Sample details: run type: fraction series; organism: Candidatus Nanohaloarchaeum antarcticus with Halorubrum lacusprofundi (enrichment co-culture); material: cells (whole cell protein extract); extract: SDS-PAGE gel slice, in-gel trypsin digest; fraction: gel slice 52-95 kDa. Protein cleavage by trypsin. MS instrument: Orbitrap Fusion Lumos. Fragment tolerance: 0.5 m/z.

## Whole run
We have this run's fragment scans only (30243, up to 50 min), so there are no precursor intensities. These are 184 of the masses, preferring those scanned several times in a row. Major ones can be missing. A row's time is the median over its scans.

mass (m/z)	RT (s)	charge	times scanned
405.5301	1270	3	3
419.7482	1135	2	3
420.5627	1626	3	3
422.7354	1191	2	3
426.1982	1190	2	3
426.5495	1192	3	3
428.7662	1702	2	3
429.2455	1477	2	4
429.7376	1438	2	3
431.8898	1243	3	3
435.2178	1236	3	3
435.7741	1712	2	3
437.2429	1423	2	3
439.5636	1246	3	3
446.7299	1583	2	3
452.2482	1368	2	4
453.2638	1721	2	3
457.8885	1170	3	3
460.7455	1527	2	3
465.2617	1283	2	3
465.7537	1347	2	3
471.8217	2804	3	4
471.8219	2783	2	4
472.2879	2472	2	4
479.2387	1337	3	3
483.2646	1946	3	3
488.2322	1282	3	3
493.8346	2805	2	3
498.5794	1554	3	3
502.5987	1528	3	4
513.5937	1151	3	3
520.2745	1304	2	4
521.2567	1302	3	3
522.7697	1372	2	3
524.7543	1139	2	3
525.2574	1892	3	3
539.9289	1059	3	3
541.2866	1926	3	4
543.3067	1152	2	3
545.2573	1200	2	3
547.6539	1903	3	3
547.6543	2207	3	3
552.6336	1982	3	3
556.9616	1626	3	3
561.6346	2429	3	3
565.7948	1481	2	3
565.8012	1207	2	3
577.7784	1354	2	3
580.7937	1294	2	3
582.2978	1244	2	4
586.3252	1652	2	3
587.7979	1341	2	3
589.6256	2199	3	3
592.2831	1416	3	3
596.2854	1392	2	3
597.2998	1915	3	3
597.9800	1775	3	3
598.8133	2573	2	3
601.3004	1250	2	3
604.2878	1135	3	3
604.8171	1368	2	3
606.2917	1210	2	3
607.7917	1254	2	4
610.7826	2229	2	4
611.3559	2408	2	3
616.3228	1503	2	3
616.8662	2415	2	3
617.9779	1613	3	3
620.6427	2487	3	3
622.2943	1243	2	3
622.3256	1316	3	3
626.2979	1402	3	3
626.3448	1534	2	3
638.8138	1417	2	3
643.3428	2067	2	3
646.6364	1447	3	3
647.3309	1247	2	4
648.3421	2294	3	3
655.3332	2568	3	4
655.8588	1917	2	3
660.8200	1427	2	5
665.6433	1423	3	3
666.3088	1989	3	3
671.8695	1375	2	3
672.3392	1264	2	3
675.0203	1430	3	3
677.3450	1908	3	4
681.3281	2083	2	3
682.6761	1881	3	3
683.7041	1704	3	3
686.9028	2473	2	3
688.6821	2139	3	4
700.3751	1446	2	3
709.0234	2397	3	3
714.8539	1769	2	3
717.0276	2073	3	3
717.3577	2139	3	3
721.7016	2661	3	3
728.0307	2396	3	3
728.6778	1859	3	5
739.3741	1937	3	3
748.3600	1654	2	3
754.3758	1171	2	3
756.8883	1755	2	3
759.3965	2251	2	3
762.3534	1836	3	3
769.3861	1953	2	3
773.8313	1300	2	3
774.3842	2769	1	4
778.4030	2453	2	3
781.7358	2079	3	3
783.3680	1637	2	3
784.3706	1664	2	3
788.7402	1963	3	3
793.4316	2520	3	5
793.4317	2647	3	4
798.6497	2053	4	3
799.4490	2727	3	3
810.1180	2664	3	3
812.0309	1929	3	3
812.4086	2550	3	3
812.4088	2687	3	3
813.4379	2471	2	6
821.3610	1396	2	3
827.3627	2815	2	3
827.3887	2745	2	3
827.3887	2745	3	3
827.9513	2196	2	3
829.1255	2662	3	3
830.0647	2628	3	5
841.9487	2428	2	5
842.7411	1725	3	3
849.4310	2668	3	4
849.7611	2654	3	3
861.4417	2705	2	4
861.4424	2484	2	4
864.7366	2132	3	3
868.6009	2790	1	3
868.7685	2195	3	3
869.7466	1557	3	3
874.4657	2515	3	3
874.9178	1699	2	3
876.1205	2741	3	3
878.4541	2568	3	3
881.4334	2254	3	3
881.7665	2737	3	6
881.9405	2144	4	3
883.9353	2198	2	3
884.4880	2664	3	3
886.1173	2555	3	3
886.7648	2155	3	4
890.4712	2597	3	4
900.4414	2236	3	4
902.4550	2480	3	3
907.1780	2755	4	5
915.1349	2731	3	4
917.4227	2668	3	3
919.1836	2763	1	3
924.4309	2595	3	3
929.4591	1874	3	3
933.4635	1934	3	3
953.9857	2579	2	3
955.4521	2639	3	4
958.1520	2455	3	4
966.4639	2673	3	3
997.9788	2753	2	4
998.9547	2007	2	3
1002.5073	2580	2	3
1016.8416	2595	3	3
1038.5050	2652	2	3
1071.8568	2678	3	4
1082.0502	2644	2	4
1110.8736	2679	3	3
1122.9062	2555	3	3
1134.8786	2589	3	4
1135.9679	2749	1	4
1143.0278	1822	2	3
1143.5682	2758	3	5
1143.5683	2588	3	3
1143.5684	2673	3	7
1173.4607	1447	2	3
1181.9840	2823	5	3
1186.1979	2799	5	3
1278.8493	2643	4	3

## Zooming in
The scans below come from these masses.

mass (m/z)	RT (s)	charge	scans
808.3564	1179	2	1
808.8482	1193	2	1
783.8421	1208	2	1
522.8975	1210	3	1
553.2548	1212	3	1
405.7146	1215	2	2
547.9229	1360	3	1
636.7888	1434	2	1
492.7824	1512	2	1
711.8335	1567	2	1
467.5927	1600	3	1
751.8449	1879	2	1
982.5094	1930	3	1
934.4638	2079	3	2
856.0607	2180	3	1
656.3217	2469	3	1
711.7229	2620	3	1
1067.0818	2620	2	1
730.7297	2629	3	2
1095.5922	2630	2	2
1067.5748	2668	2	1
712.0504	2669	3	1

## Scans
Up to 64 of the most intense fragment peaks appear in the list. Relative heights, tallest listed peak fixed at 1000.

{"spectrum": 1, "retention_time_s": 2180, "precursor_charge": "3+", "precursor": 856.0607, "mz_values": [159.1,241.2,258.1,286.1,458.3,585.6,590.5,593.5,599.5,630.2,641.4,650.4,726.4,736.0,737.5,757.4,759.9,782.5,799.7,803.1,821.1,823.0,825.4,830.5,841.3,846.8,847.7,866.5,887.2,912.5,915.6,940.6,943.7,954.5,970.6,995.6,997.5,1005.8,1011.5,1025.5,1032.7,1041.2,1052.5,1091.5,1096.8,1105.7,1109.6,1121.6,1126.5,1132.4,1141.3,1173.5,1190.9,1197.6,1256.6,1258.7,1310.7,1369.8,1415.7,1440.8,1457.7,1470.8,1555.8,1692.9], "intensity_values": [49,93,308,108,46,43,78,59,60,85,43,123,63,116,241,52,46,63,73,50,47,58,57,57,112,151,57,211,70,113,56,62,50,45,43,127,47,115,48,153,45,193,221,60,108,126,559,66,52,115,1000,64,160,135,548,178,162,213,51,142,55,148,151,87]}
Assigned peaks: y5 (593.5), y6 +G (650.4), y7 +S (737.5), y8 +E (866.5), y9 +E (995.6), y10 +G (1052.5), y11 +G (1109.6), y12 +F (1256.6), y13 +L (1369.8), y14 +A (1440.8), y15 +D (1555.8), y16 +H (1692.9), y16++ (846.8), y19++ +MGE (1005.8), y20++ +A (1041.2), y21++ +E (1105.7), y22++ +A (1141.3), y23++ +V (1190.9), b2 +WV (286.1), b9 (1011.5), b10 +D (1126.5), b11 +A (1197.6), b11++ (599.5), b12 +L (1310.7), b13 +F (1457.7), b17++ (915.6), y11-H2O (1091.5), y21-H2O++ (1096.8), a2 (258.1), a4 (458.3)
Candidate sequences:
1. WVAEAMGEHDALFGGEESGGFTLR - 0.99

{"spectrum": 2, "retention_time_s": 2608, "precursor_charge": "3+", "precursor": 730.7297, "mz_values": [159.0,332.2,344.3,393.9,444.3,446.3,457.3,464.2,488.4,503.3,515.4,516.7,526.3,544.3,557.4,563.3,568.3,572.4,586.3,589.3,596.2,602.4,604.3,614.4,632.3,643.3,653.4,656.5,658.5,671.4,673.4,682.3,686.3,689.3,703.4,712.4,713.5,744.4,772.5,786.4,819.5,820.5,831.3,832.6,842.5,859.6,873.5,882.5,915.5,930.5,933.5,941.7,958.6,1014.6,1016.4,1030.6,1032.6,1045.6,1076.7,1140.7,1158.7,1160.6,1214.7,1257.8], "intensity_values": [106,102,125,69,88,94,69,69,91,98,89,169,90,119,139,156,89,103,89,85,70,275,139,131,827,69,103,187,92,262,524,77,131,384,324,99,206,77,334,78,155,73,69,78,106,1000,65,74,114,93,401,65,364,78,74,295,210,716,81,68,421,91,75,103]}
Assigned peaks: y4 (488.4), y5 +N (602.4), y6 +A (673.4), y7 +V (772.5), y8 +S (859.6), y9 +V (958.6), y10 +S (1045.6), y11 +I (1158.7), y12 +V (1257.8), y13++ +F (703.4), b7 (689.3), b8 +P (786.4), b8++ (393.9), b9 +F (933.5), b10 +V (1032.6), b10++ (516.7), y6-NH3 (656.5), y8-NH3 (842.5), y9-NH3 (941.7), y11-H2O (1140.7), b7-H2O (671.4), b9-H2O (915.5), b10-H2O (1014.6), b12-H2O (1214.7)
Candidate sequences:
1. TSE[+57.0215]SAGVPFVISVSVANSILR - 0.55
2. [+57.0215]-TSESAGVPFVISVSVANSILR - 0.10
Localization is not certain.

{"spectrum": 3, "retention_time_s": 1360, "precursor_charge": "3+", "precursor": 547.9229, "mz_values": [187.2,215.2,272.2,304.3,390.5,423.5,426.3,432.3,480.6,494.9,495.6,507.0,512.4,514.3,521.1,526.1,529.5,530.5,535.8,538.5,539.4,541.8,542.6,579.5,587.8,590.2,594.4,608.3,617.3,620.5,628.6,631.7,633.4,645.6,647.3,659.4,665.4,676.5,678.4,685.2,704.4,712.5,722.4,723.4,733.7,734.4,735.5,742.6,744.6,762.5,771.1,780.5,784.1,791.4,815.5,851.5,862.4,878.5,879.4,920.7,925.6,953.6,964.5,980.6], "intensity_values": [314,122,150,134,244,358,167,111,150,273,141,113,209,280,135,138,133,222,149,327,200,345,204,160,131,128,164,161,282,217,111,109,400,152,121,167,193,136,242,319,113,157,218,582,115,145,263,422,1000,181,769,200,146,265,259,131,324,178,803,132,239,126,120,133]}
Assigned peaks: y5 (633.4), y6 +F (780.5), y7 +A (851.5), y7++ (426.3), y8 +E (980.6), y11++ +EKM (685.2), y12++ +D (742.6), y13++ +G (771.1), b7 (791.4), b8 +A (862.4), b5-NH3 or y13+++ (514.3)
Candidate sequences:
1. TGDEKMEAFNDRTK - 0.99

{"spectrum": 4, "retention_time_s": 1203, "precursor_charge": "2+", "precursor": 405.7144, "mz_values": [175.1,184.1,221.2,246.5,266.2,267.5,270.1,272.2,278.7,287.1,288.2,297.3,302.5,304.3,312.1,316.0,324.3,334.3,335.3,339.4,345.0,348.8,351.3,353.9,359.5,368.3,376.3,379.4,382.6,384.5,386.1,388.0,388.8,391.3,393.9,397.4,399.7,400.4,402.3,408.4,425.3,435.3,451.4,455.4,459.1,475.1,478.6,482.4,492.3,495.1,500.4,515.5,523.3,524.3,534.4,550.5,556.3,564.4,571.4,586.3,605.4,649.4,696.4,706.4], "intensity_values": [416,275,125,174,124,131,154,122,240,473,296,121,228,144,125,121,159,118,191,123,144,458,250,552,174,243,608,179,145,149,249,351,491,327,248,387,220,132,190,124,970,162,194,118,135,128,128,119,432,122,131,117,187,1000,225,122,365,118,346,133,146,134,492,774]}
Assigned peaks: no ion series assigned
Candidate sequences: no confident match

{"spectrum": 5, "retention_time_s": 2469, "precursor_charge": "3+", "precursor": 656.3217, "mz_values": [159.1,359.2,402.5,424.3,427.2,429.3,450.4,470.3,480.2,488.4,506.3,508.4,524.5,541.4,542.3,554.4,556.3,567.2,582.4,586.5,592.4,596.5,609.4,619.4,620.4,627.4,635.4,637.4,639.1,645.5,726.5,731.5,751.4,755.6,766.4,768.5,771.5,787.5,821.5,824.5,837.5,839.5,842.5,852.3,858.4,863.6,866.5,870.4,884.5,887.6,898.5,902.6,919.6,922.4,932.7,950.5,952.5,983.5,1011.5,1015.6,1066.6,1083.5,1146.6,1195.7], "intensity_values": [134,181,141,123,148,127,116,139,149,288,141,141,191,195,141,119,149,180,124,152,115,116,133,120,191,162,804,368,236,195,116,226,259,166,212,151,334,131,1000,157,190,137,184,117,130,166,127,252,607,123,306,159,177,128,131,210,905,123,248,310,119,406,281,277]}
Assigned peaks: y3 +ALR (359.2), y4 +E (488.4), y5 +F (635.4), y6 +W (821.5), y7 +M (952.5), y8 +M (1083.5), y12++ (755.6), y14++ +DD (870.4), y16+++ +AV (637.4), b8 (771.5), b9 +L (884.5), b10 +M (1015.6), b10++ (508.4), b11 +M (1146.6), y4-H2O (470.3), b9-H2O (866.5), b13-H2O++ (731.5), immonium W (159.1)
Candidate sequences:
1. GAVDDKGQLMMWFEALR - 0.99

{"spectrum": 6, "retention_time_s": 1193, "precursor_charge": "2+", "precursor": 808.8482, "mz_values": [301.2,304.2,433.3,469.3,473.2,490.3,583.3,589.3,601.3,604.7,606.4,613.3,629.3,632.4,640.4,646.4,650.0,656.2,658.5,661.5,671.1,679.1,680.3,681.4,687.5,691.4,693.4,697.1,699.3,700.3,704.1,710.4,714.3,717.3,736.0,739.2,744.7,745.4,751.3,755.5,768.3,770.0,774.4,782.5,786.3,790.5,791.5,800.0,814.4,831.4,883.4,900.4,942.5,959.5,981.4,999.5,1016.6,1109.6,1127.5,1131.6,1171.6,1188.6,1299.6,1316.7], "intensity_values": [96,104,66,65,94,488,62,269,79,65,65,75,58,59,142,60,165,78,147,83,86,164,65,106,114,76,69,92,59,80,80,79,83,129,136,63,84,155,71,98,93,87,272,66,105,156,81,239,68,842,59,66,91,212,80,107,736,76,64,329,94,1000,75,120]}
Assigned peaks: y2 +ER (304.2), y3 +E (433.3), y4 +G (490.3), y5 +V (589.3), y6 +Q (717.3), y7 +G (774.4), y8 +G (831.4), y9 +Q (959.5), y10 +G (1016.6), y11 +D (1131.6), y12 +G (1188.6), y13 +Q (1316.7), y14++ +G (687.5), b4 (301.2), b7 +QGD (601.3), b9 +GQ (786.3), b11 +GG (900.4), b13 +QV (1127.5), y4-NH3 (473.2), y6-NH3 (700.3), y8-NH3 (814.4), y9-NH3 (942.5), y10-NH3 (999.5), y12-NH3 (1171.6), y13-NH3 (1299.6), y13-H2O++ (650.0), y15-H2O++ (736.0), b6-NH3 (469.3), b7-H2O (583.3), b8-H2O (640.4), b9-H2O (768.3), b11-NH3 (883.4), b13-H2O (1109.6), precursor-H2O++ (800.0)
Candidate sequences:
1. GAN[+0.9840]GQGDGQGGQVGEER - 0.90

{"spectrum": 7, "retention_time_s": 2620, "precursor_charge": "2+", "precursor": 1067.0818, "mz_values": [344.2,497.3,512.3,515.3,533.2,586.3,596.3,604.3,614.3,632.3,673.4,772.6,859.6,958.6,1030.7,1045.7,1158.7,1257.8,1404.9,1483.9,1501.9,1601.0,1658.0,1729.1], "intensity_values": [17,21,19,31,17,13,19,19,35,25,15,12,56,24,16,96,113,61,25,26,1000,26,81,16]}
Assigned peaks: y6 (673.4), y7 +V (772.6), y8 +S (859.6), y9 +V (958.6), y10 +S (1045.7), y11 +I (1158.7), y12 +V (1257.8), y13 +F (1404.9), y14 +P (1501.9), y15 +V (1601.0), y16 +G (1658.0), y17 +A (1729.1), b6 (533.2), b7 +V (632.3), y14-H2O (1483.9), b6-H2O (515.3), b7-H2O (614.3)
Candidate sequences:
1. TSESAGVPFVISVSVANSILR - 0.99

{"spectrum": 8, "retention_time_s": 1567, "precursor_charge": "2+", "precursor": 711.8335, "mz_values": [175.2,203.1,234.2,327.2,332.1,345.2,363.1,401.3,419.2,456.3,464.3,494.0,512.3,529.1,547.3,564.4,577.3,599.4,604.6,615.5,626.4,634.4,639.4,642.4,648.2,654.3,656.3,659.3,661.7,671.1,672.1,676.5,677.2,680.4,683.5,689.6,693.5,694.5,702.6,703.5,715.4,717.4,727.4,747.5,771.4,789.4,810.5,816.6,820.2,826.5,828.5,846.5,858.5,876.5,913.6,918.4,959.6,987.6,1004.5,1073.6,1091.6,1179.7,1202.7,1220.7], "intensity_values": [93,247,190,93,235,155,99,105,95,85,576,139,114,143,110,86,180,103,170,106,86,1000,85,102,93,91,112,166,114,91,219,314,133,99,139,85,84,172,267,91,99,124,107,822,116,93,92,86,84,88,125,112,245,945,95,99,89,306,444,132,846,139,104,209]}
Assigned peaks: y2 +SK (234.2), y3 +E (363.1), y4 +T (464.3), y5 +I (577.3), y6 +G (634.4), y7 +L (747.5), y8 +E (876.5), y9 +Q (1004.5), y10 +S (1091.6), y11 +E (1220.7), b2 +SD (203.1), b3 +E (332.1), b4 +S (419.2), b5 +Q (547.3), b6 +E (676.5), b7 +L (789.4), b8 +G (846.5), b9 +I (959.6), y3-H2O (345.2), y8-H2O (858.5), y9-NH3 (987.6), y11-H2O (1202.7), b7-H2O (771.4), b8-H2O (828.5), a2 (175.2), b6-NH3 or y12-H2O++ (659.3)
Candidate sequences:
1. SDESQELGITESK - 0.99

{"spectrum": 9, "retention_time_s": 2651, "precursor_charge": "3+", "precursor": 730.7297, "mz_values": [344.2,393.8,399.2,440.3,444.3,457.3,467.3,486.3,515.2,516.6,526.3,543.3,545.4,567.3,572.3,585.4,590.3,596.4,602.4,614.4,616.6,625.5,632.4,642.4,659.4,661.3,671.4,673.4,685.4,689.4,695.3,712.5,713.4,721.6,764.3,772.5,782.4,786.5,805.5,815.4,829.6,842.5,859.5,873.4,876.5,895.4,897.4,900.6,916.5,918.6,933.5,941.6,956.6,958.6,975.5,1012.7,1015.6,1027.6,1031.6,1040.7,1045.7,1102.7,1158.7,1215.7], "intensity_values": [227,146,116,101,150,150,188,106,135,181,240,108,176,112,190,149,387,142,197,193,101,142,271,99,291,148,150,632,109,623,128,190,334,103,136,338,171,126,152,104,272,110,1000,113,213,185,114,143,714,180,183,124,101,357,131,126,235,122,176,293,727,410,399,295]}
Assigned peaks: y5 (602.4), y6 +A (673.4), y7 +V (772.5), y8 +S (859.5), y9 +V (958.6), y10 +S (1045.7), y11 +I (1158.7), y16++ (829.6), b6 (590.3), b7 +V (689.4), b9 +PF (933.5), b18++ (895.4), y5-NH3 (585.4), y8-NH3 (842.5), y9-NH3 (941.6), b6-H2O (572.3), a7 (661.3)
Candidate sequences:
1. [+57.0215]-TSESAGVPFVISVSVANSILR - 0.45
2. TSE[+57.0215]SAGVPFVISVSVANSILR - 0.25
Localization is not certain.

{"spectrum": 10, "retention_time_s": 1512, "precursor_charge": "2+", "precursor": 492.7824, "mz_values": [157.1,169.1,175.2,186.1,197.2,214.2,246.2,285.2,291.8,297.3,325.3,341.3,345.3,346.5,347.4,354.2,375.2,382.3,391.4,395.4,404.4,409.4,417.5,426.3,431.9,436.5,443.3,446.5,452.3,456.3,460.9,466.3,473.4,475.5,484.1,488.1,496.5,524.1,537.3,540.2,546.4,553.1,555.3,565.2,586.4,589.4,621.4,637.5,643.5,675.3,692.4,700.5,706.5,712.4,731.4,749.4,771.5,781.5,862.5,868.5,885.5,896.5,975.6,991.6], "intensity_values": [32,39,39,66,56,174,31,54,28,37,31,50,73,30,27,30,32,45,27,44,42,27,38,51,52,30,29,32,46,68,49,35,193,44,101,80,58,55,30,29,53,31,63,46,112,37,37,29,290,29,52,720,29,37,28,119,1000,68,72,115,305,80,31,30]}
Assigned peaks: y1 +R (175.2), y2 +A (246.2), y3 +V (345.3), y4 +Q (473.4), y5 +L (586.4), y6 +G (643.5), y7 +G (700.5), y8 +A (771.5), y9 +N (885.5), y9++ (443.3), b2 +VN (214.2), b3 +A (285.2), y1-H2O (157.1), y4-NH3 (456.3), y9-NH3 (868.5), b2-NH3 (197.2), b5-NH3 (382.3), a2 (186.1), precursor-H2O++ (484.1)
Candidate sequences:
1. VNAGGLQVAR - 0.99

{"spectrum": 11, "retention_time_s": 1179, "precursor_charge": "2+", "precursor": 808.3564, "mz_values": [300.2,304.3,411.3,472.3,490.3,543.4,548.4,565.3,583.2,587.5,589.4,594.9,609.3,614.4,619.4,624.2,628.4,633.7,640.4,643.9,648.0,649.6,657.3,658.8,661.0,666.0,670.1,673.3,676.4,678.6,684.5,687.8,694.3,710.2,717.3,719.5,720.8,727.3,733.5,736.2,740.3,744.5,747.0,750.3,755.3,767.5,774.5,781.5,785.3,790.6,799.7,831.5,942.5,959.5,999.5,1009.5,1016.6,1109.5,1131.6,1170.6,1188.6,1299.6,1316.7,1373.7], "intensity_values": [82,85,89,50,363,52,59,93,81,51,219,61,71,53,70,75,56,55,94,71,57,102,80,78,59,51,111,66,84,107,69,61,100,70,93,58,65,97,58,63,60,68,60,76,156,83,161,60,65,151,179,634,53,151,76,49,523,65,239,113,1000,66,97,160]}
Relative to scan 6, the neutral mass is about 0.98 Da lighter. Shared peaks include that scan's y6, y7, y8, y9, y10, y11, y12 and y13.
Assigned peaks: y2 +ER (304.3), y4 +GE (490.3), y5 +V (589.4), y6 +Q (717.3), y7 +G (774.5), y8 +G (831.5), y9 +Q (959.5), y10 +G (1016.6), y11 +D (1131.6), y12 +G (1188.6), y12++ (594.9), y13 +Q (1316.7), y13++ (658.8), y14 +G (1373.7), y15++ +N (744.5), b4 (300.2), b8 (657.3), b9 +Q (785.3), y4-H2O (472.3), y9-NH3 (942.5), y12-H2O (1170.6), y13-NH3 (1299.6), y14-H2O++ (678.6), b5-NH3 (411.3), b7-NH3 (583.2), b12-H2O (1009.5), b13-NH3 (1109.5), precursor-H2O++ (799.7)
Candidate sequences:
1. GANGQGDGQGGQVGEER - 0.99

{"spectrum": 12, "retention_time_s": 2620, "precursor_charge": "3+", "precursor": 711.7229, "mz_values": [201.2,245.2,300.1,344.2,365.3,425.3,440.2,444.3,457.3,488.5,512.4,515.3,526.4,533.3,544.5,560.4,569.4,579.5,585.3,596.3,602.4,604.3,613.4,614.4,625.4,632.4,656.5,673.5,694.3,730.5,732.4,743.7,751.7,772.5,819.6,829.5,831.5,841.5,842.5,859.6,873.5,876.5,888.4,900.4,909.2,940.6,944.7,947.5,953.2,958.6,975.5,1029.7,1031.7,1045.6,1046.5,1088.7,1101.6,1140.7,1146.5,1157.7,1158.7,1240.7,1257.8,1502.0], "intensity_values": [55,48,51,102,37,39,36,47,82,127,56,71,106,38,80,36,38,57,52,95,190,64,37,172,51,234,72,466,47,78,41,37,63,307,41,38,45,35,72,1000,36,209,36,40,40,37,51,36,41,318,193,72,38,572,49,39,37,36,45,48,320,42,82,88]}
The same neutral mass as scan 7, at another charge and at about the same time. The peaks in common include scan 7's y6, y7, y8, y9, y10, y11, y12 and y14.
Assigned peaks: y3++ +ILR (201.2), y5 +NS (602.4), y6 +A (673.5), y7 +V (772.5), y8 +S (859.6), y9 +V (958.6), y10 +S (1045.6), y11 +I (1158.7), y12 +V (1257.8), y14 +PF (1502.0), y14++ (751.7), y16++ +GV (829.5), b6 (533.3), b7 +V (632.4), b9 +PF (876.5), b10 +V (975.5), b11 +I (1088.7), y6-NH3 (656.5), y8-H2O (841.5), y8-NH3 (842.5), y9-H2O (940.6), b3-H2O (300.1), b6-H2O (515.3), b7-H2O (614.4), b12-H2O (1157.7), b12-H2O++ (579.5), y4 or b10++ (488.5), y10 13C (1046.5)
Candidate sequences:
1. TSESAGVPFVISVSVANSILR - 0.99

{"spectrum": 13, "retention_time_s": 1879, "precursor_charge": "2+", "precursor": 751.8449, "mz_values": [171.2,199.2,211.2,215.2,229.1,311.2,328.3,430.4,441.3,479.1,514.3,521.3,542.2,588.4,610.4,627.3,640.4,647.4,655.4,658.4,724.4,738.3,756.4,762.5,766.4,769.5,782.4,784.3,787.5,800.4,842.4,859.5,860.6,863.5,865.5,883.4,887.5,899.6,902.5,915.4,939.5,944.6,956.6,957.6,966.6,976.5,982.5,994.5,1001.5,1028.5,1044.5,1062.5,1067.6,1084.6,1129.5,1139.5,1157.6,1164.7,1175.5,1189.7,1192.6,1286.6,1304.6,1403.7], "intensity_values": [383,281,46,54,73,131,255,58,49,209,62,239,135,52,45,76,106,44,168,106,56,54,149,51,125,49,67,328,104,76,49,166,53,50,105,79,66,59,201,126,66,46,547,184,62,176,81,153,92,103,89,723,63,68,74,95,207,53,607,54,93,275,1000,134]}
Assigned peaks: y2 +YE (311.2), y4 +PL (521.3), y5 +H (658.4), y6 +E (787.5), y7 +D (902.5), y8 +C[+57.0215] (1062.5), y9 +L (1175.5), y9++ (588.4), y10 +E (1304.6), y11 +V (1403.7), b2 +VV (199.2), b3 +E (328.3), b4 +L (441.3), b8 (982.5), b10 +PL (1192.6), y5-H2O (640.4), y6-H2O (769.5), y8-H2O (1044.5), y9-H2O (1157.6), y10-H2O (1286.6), a2 (171.2), a10 (1164.7)
Candidate sequences:
1. VVELC[+57.0215]DEHPLYE - 0.99

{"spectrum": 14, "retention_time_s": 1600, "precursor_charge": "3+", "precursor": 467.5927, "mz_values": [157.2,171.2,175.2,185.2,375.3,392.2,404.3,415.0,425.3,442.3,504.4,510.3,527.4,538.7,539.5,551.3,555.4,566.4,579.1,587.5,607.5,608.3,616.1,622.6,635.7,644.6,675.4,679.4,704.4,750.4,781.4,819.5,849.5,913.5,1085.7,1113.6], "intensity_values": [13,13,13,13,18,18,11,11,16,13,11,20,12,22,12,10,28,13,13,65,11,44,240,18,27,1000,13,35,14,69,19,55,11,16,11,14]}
Assigned peaks: y7 (819.5), y9++ +TR (538.7), y10++ +P (587.5), y11++ +G (616.1), y12++ +G (644.6), b7 (679.4), b8 +A (750.4), b11-H2O++ (555.4)
Candidate sequences:
1. IGGPTRPAFETVR - 0.99

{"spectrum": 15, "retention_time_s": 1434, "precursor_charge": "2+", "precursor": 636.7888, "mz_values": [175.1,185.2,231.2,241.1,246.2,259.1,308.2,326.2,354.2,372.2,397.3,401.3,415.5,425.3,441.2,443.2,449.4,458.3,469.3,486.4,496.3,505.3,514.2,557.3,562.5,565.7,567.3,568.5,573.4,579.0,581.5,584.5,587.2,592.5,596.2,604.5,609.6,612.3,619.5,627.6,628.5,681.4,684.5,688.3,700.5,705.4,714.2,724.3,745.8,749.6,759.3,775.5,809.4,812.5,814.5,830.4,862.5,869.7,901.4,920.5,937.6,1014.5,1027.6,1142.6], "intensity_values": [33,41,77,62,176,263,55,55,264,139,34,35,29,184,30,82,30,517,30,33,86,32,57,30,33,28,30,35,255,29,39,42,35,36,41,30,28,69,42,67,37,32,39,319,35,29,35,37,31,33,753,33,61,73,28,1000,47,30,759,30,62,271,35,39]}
Assigned peaks: y1 +R (175.1), y2 +A (246.2), y4 +PD (458.3), y5 +D (573.4), y6 +D (688.3), y7 +A (759.3), y8 +A (830.4), y9 +A (901.4), y10 +L (1014.5), b2 +EE (259.1), b3 +L (372.2), b4 +A (443.2), b5 +A (514.2), y4-NH3 (441.2), b2-H2O (241.1), b3-H2O (354.2), b4-H2O (425.3), b5-H2O (496.3), b6-H2O (567.3), a2 (231.2), a6 (557.3)
Candidate sequences:
1. EELAAADDPDAR - 0.99

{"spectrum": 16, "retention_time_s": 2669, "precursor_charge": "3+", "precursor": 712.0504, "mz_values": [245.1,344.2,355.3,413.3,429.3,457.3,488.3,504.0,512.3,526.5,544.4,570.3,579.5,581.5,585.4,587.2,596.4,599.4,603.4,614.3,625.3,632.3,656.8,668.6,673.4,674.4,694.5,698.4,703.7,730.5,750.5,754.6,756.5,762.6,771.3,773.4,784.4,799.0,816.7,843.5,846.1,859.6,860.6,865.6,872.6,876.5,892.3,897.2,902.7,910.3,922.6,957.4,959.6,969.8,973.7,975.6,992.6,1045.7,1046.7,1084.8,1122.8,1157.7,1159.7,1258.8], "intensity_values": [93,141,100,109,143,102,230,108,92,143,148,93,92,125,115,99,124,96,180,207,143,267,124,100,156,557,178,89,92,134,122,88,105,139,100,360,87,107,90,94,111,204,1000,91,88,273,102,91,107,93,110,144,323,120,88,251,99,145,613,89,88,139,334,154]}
Against scan 12, this peptide measures about 0.98 Da heavier. Shared peaks include scan 12's b7, b9 and b10.
Assigned peaks: y4 (488.3), y5 +N[+0.9840] (603.4), y6 +A (674.4), y7 +V (773.4), y8 +S (860.6), y9 +V (959.6), y10 +S (1046.7), y11 +I (1159.7), y12 +V (1258.8), y13++ +F (703.7), y17++ (865.6), y19++ +ES (973.7), b7 (632.3), b9 +PF (876.5), b10 +V (975.6), y5-H2O (585.4), y7-NH3 (756.5), y8-NH3 (843.5), b7-H2O (614.3), b12-H2O (1157.7), b12-H2O++ (579.5)
Candidate sequences:
1. TSESAGVPFVISVSVAN[+0.9840]SILR - 0.95

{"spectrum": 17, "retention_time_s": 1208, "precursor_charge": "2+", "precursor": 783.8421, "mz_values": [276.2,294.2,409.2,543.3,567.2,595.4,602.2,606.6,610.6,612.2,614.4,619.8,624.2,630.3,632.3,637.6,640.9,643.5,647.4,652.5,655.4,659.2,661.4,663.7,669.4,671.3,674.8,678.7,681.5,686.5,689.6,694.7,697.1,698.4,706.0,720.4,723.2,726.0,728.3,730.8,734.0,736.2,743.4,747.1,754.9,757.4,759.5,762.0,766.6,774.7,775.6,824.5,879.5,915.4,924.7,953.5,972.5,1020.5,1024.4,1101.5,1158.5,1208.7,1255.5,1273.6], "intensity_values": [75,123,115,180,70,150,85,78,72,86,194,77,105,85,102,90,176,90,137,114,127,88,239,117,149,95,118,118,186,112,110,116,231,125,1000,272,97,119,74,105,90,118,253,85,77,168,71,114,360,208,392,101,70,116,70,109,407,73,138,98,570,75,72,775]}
Assigned peaks: y5 (543.3), y6 +A (614.4), y7 +E (743.4), y9 +GD (915.4), y10 +G (972.5), y11 +E (1101.5), y12 +G (1158.5), y13 +D (1273.6), y13++ (637.6), y14++ +H (706.0), b3 +GVH (294.2), b4 +D (409.2), b6 +GE (595.4), b7 +G (652.5), b9 +GD (824.5), b10 +E (953.5), b11 +A (1024.4), b13 +PS (1208.7), y13-H2O (1255.5), b3-H2O (276.2), a6 (567.2)
Candidate sequences:
1. GVHDGEGGDEAPSPSR - 0.99

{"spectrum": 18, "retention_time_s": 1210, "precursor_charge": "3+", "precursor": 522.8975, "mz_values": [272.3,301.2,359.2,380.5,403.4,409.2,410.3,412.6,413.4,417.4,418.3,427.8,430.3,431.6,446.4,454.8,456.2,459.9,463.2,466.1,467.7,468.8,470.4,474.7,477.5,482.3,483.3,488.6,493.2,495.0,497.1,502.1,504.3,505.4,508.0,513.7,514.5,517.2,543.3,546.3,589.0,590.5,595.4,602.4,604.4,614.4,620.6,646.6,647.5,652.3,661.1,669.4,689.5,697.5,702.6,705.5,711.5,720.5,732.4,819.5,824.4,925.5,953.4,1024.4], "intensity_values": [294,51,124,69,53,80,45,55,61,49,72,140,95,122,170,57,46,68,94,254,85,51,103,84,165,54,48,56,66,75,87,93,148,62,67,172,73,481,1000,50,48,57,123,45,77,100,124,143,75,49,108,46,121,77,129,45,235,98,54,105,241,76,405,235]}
Same neutral mass as scan 17, in a different charge state and at about the same time. Recurring here: that scan's b4, b6, b7, b9, b10, b11, y5 and y6.
Assigned peaks: y3 +PSR (359.2), y4 +S (446.4), y5 +P (543.3), y5++ (272.3), y6 +A (614.4), b4 (409.2), b5 +G (466.1), b6 +E (595.4), b7 +G (652.3), b9 +GD (824.4), b10 +E (953.4), b10++ (477.5), b11 +A (1024.4), precursor-H2O+++ (517.2)
Candidate sequences:
1. GVHDGEGGDEAPSPSR - 0.99

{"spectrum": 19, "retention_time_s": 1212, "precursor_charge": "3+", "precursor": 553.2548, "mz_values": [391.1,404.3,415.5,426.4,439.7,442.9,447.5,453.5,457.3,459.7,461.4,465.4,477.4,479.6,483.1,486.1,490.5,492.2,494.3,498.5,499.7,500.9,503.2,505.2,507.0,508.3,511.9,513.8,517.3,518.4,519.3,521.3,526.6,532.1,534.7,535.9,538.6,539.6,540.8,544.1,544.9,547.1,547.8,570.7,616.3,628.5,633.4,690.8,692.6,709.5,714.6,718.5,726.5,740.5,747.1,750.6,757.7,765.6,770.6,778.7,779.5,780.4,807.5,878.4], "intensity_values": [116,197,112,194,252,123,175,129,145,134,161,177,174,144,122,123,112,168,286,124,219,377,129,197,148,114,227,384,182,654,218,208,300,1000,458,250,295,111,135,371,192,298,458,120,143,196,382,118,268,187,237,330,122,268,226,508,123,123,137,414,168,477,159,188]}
Against scan 3, the neutral mass is about 16.00 Da heavier. Shared peaks include scan 3's y5, y6 and y7++. Moved by the same mass, divided by the ion's charge: that scan's b7 to 807.5, b8 to 878.4, y12++ to 750.6, y13++ to 778.7.
Assigned peaks: y5 (633.4), y6 +F (780.4), y7++ +A (426.4), y10++ +KM[+15.9949]E (628.5), y12++ +DE (750.6), y12+++ (500.9), y13++ +G (778.7), b7 (807.5), b8 +A (878.4), b8++ (439.7), y3 or b7++ (404.3)
Candidate sequences:
1. TGDEKM[+15.9949]EAFNDRTK - 0.99

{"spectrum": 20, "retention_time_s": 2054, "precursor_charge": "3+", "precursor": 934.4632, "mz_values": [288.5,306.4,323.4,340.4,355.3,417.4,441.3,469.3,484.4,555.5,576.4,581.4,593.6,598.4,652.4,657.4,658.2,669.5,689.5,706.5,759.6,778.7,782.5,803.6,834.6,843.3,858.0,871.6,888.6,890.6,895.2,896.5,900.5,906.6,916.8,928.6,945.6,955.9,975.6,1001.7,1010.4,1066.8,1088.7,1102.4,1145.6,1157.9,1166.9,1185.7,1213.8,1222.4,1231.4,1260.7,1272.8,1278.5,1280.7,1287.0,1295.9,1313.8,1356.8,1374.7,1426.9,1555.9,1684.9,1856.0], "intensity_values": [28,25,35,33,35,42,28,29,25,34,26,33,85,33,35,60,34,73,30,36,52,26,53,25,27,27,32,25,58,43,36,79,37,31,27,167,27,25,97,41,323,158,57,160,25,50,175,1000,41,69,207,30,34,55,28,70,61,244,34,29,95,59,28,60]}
Assigned peaks: y3 +ELR (417.4), y6 +NLD (759.6), y7 +E (888.6), y8 +S (975.6), y9 +L (1088.7), y10 +P (1185.7), y10++ (593.6), y11 +K (1313.8), y11++ (657.4), y12 +I (1426.9), y13 +E (1555.9), y13++ (778.7), y14 +E (1684.9), y14++ (843.3), y16 +GN (1856.0), y17++ +Y (1010.4), y18++ +I (1066.8), y19++ +A (1102.4), y20++ +E (1166.9), y21++ +E (1231.4), b3 +NPQ (340.4), b4 +E (469.3), b5 +E (598.4), b6 +A (669.5), b7 +I (782.5), b8 +Y (945.6), b12 (1374.7), y7-NH3 (871.6), b5-NH3 (581.4), b6-NH3 (652.4), b12-H2O (1356.8), a4 (441.3)
Candidate sequences:
1. NPQEEAIYGNEEIKPLSENLDELR as its M+1 isotope - 0.95

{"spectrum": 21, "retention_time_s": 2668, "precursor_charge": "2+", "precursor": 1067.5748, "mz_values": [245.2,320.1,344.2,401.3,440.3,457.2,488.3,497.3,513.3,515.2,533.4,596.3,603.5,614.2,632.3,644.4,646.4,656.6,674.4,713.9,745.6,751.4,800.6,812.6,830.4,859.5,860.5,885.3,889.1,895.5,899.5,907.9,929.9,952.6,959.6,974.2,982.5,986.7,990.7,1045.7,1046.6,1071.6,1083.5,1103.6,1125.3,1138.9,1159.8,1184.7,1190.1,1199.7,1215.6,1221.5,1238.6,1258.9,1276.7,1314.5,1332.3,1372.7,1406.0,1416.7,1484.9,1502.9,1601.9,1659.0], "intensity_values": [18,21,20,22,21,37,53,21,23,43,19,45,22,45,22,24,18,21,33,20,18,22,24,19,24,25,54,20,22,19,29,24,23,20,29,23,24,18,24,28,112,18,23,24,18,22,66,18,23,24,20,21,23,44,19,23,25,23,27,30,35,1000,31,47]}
The same neutral mass as scan 16, at another charge and at about the same time. The peaks in common include scan 16's y4, y5, y6, y8, y9, y10, y11 and y12.
Assigned peaks: y3 +ILR (401.3), y4 +S (488.3), y5 +N[+0.9840] (603.5), y6 +A (674.4), y8 +SV (860.5), y9 +V (959.6), y10 +S (1046.6), y11 +I (1159.8), y12 +V (1258.9), y13 +F (1406.0), y14 +P (1502.9), y15 +V (1601.9), y16 +G (1659.0), b6 (533.4), b7 +V (632.3), y14-H2O (1484.9), b6-H2O (515.2), b7-H2O (614.2)
Candidate sequences:
1. TSESAGVPFVISVSVAN[+0.9840]SILR - 0.98

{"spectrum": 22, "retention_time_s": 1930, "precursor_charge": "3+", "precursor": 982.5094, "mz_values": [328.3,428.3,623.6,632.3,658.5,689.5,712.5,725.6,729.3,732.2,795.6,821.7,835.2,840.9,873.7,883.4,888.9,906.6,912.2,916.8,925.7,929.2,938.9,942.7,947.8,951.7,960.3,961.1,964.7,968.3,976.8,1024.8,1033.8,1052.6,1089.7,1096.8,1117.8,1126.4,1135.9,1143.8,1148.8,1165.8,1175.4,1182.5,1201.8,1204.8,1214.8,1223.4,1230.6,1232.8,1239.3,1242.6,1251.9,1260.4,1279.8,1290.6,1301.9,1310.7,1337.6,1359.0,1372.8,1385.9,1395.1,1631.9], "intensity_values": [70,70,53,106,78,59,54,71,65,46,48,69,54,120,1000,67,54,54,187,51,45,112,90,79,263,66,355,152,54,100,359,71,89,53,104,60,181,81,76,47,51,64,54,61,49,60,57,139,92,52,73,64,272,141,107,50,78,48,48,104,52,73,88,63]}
Assigned peaks: y7 (712.5), y9 +TE (942.7), y10 +F (1089.7), y11++ +R (623.6), y16++ (947.8), y16+++ (632.3), y18++ +GD (1033.8), y20++ +GE (1126.4), y23++ +GPL (1260.4), y23+++ (840.9), y24+++ +V (873.7), y25+++ +D (912.2), b3 +VLD (328.3), b11 (1052.6), b13 +ER (1337.6), b17++ (929.2), b23++ (1279.8), y16-H2O++ or y16-NH3++ (938.9), b20++ or y20-H2O++ (1117.8), precursor-H2O+++ (976.8)
Candidate sequences:
1. VLDVGPLGEGDERFSERFTEKPVVGGR - 0.99

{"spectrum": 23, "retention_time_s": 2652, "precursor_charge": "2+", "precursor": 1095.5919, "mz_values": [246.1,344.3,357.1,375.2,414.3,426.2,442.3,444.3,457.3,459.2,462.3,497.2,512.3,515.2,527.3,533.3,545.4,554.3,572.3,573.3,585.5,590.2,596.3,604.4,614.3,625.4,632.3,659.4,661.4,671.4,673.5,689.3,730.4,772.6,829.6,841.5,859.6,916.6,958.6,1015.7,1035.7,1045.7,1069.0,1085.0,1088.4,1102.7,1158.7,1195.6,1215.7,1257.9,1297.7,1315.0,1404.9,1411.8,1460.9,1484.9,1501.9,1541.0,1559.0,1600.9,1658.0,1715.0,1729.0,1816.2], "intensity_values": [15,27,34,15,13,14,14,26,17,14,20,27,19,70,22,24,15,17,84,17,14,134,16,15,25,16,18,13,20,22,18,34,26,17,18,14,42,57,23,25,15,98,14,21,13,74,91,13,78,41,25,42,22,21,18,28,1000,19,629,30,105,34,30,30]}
Against scan 7, the neutral mass is about 57.02 Da heavier. The peaks in common include that scan's y10, y11, y12, y13, y14, y15, y16 and y17. Shifted by that mass: that scan's b6 to 590.2, b7 to 689.3.
Assigned peaks: y6 (673.5), y8 +SV (859.6), y9 +V (958.6), y10 +S (1045.7), y11 +I (1158.7), y12 +V (1257.9), y13 +F (1404.9), y14 +P (1501.9), y15 +V (1600.9), y16 +G (1658.0), y17 +A (1729.0), y18 +S (1816.2), b2 +[+57.0215]-TS (246.1), b3 +E (375.2), b4 +S (462.3), b5 +A (533.3), b6 +G (590.2), b7 +V (689.3), y14-NH3 (1484.9), b3-H2O (357.1), b4-H2O (444.3), b5-H2O (515.2), b6-H2O (572.3), b7-H2O (671.4), b6-H2O 13C (573.3)
Candidate sequences:
1. [+57.0215]-TSESAGVPFVISVSVANSILR - 0.60
2. TSE[+57.0215]SAGVPFVISVSVANSILR - 0.05
Localization is not certain.

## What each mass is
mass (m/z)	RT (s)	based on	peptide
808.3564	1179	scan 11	GANGQGDGQGGQVGEER
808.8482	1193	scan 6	GAN[+0.9840]GQGDGQGGQVGEER
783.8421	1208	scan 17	GVHDGEGGDEAPSPSR
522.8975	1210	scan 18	GVHDGEGGDEAPSPSR
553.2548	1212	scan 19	TGDEKM[+15.9949]EAFNDRTK
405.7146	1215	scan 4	unknown
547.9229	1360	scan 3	TGDEKMEAFNDRTK
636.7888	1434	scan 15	EELAAADDPDAR
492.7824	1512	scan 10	VNAGGLQVAR
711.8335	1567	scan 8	SDESQELGITESK
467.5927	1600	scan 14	IGGPTRPAFETVR
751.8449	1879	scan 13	VVELC[+57.0215]DEHPLYE
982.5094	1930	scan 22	VLDVGPLGEGDERFSERFTEKPVVGGR
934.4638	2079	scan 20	NPQEEAIYGNEEIKPLSENLDELR as its M+1 isotope
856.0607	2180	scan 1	WVAEAMGEHDALFGGEESGGFTLR
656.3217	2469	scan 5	GAVDDKGQLMMWFEALR
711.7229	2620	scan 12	TSESAGVPFVISVSVANSILR
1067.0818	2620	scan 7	TSESAGVPFVISVSVANSILR
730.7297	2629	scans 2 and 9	TSE[+57.0215]SAGVPFVISVSVANSILR (uncertain)
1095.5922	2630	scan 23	[+57.0215]-TSESAGVPFVISVSVANSILR (uncertain)
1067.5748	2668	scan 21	TSESAGVPFVISVSVAN[+0.9840]SILR
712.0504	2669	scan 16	TSESAGVPFVISVSVAN[+0.9840]SILR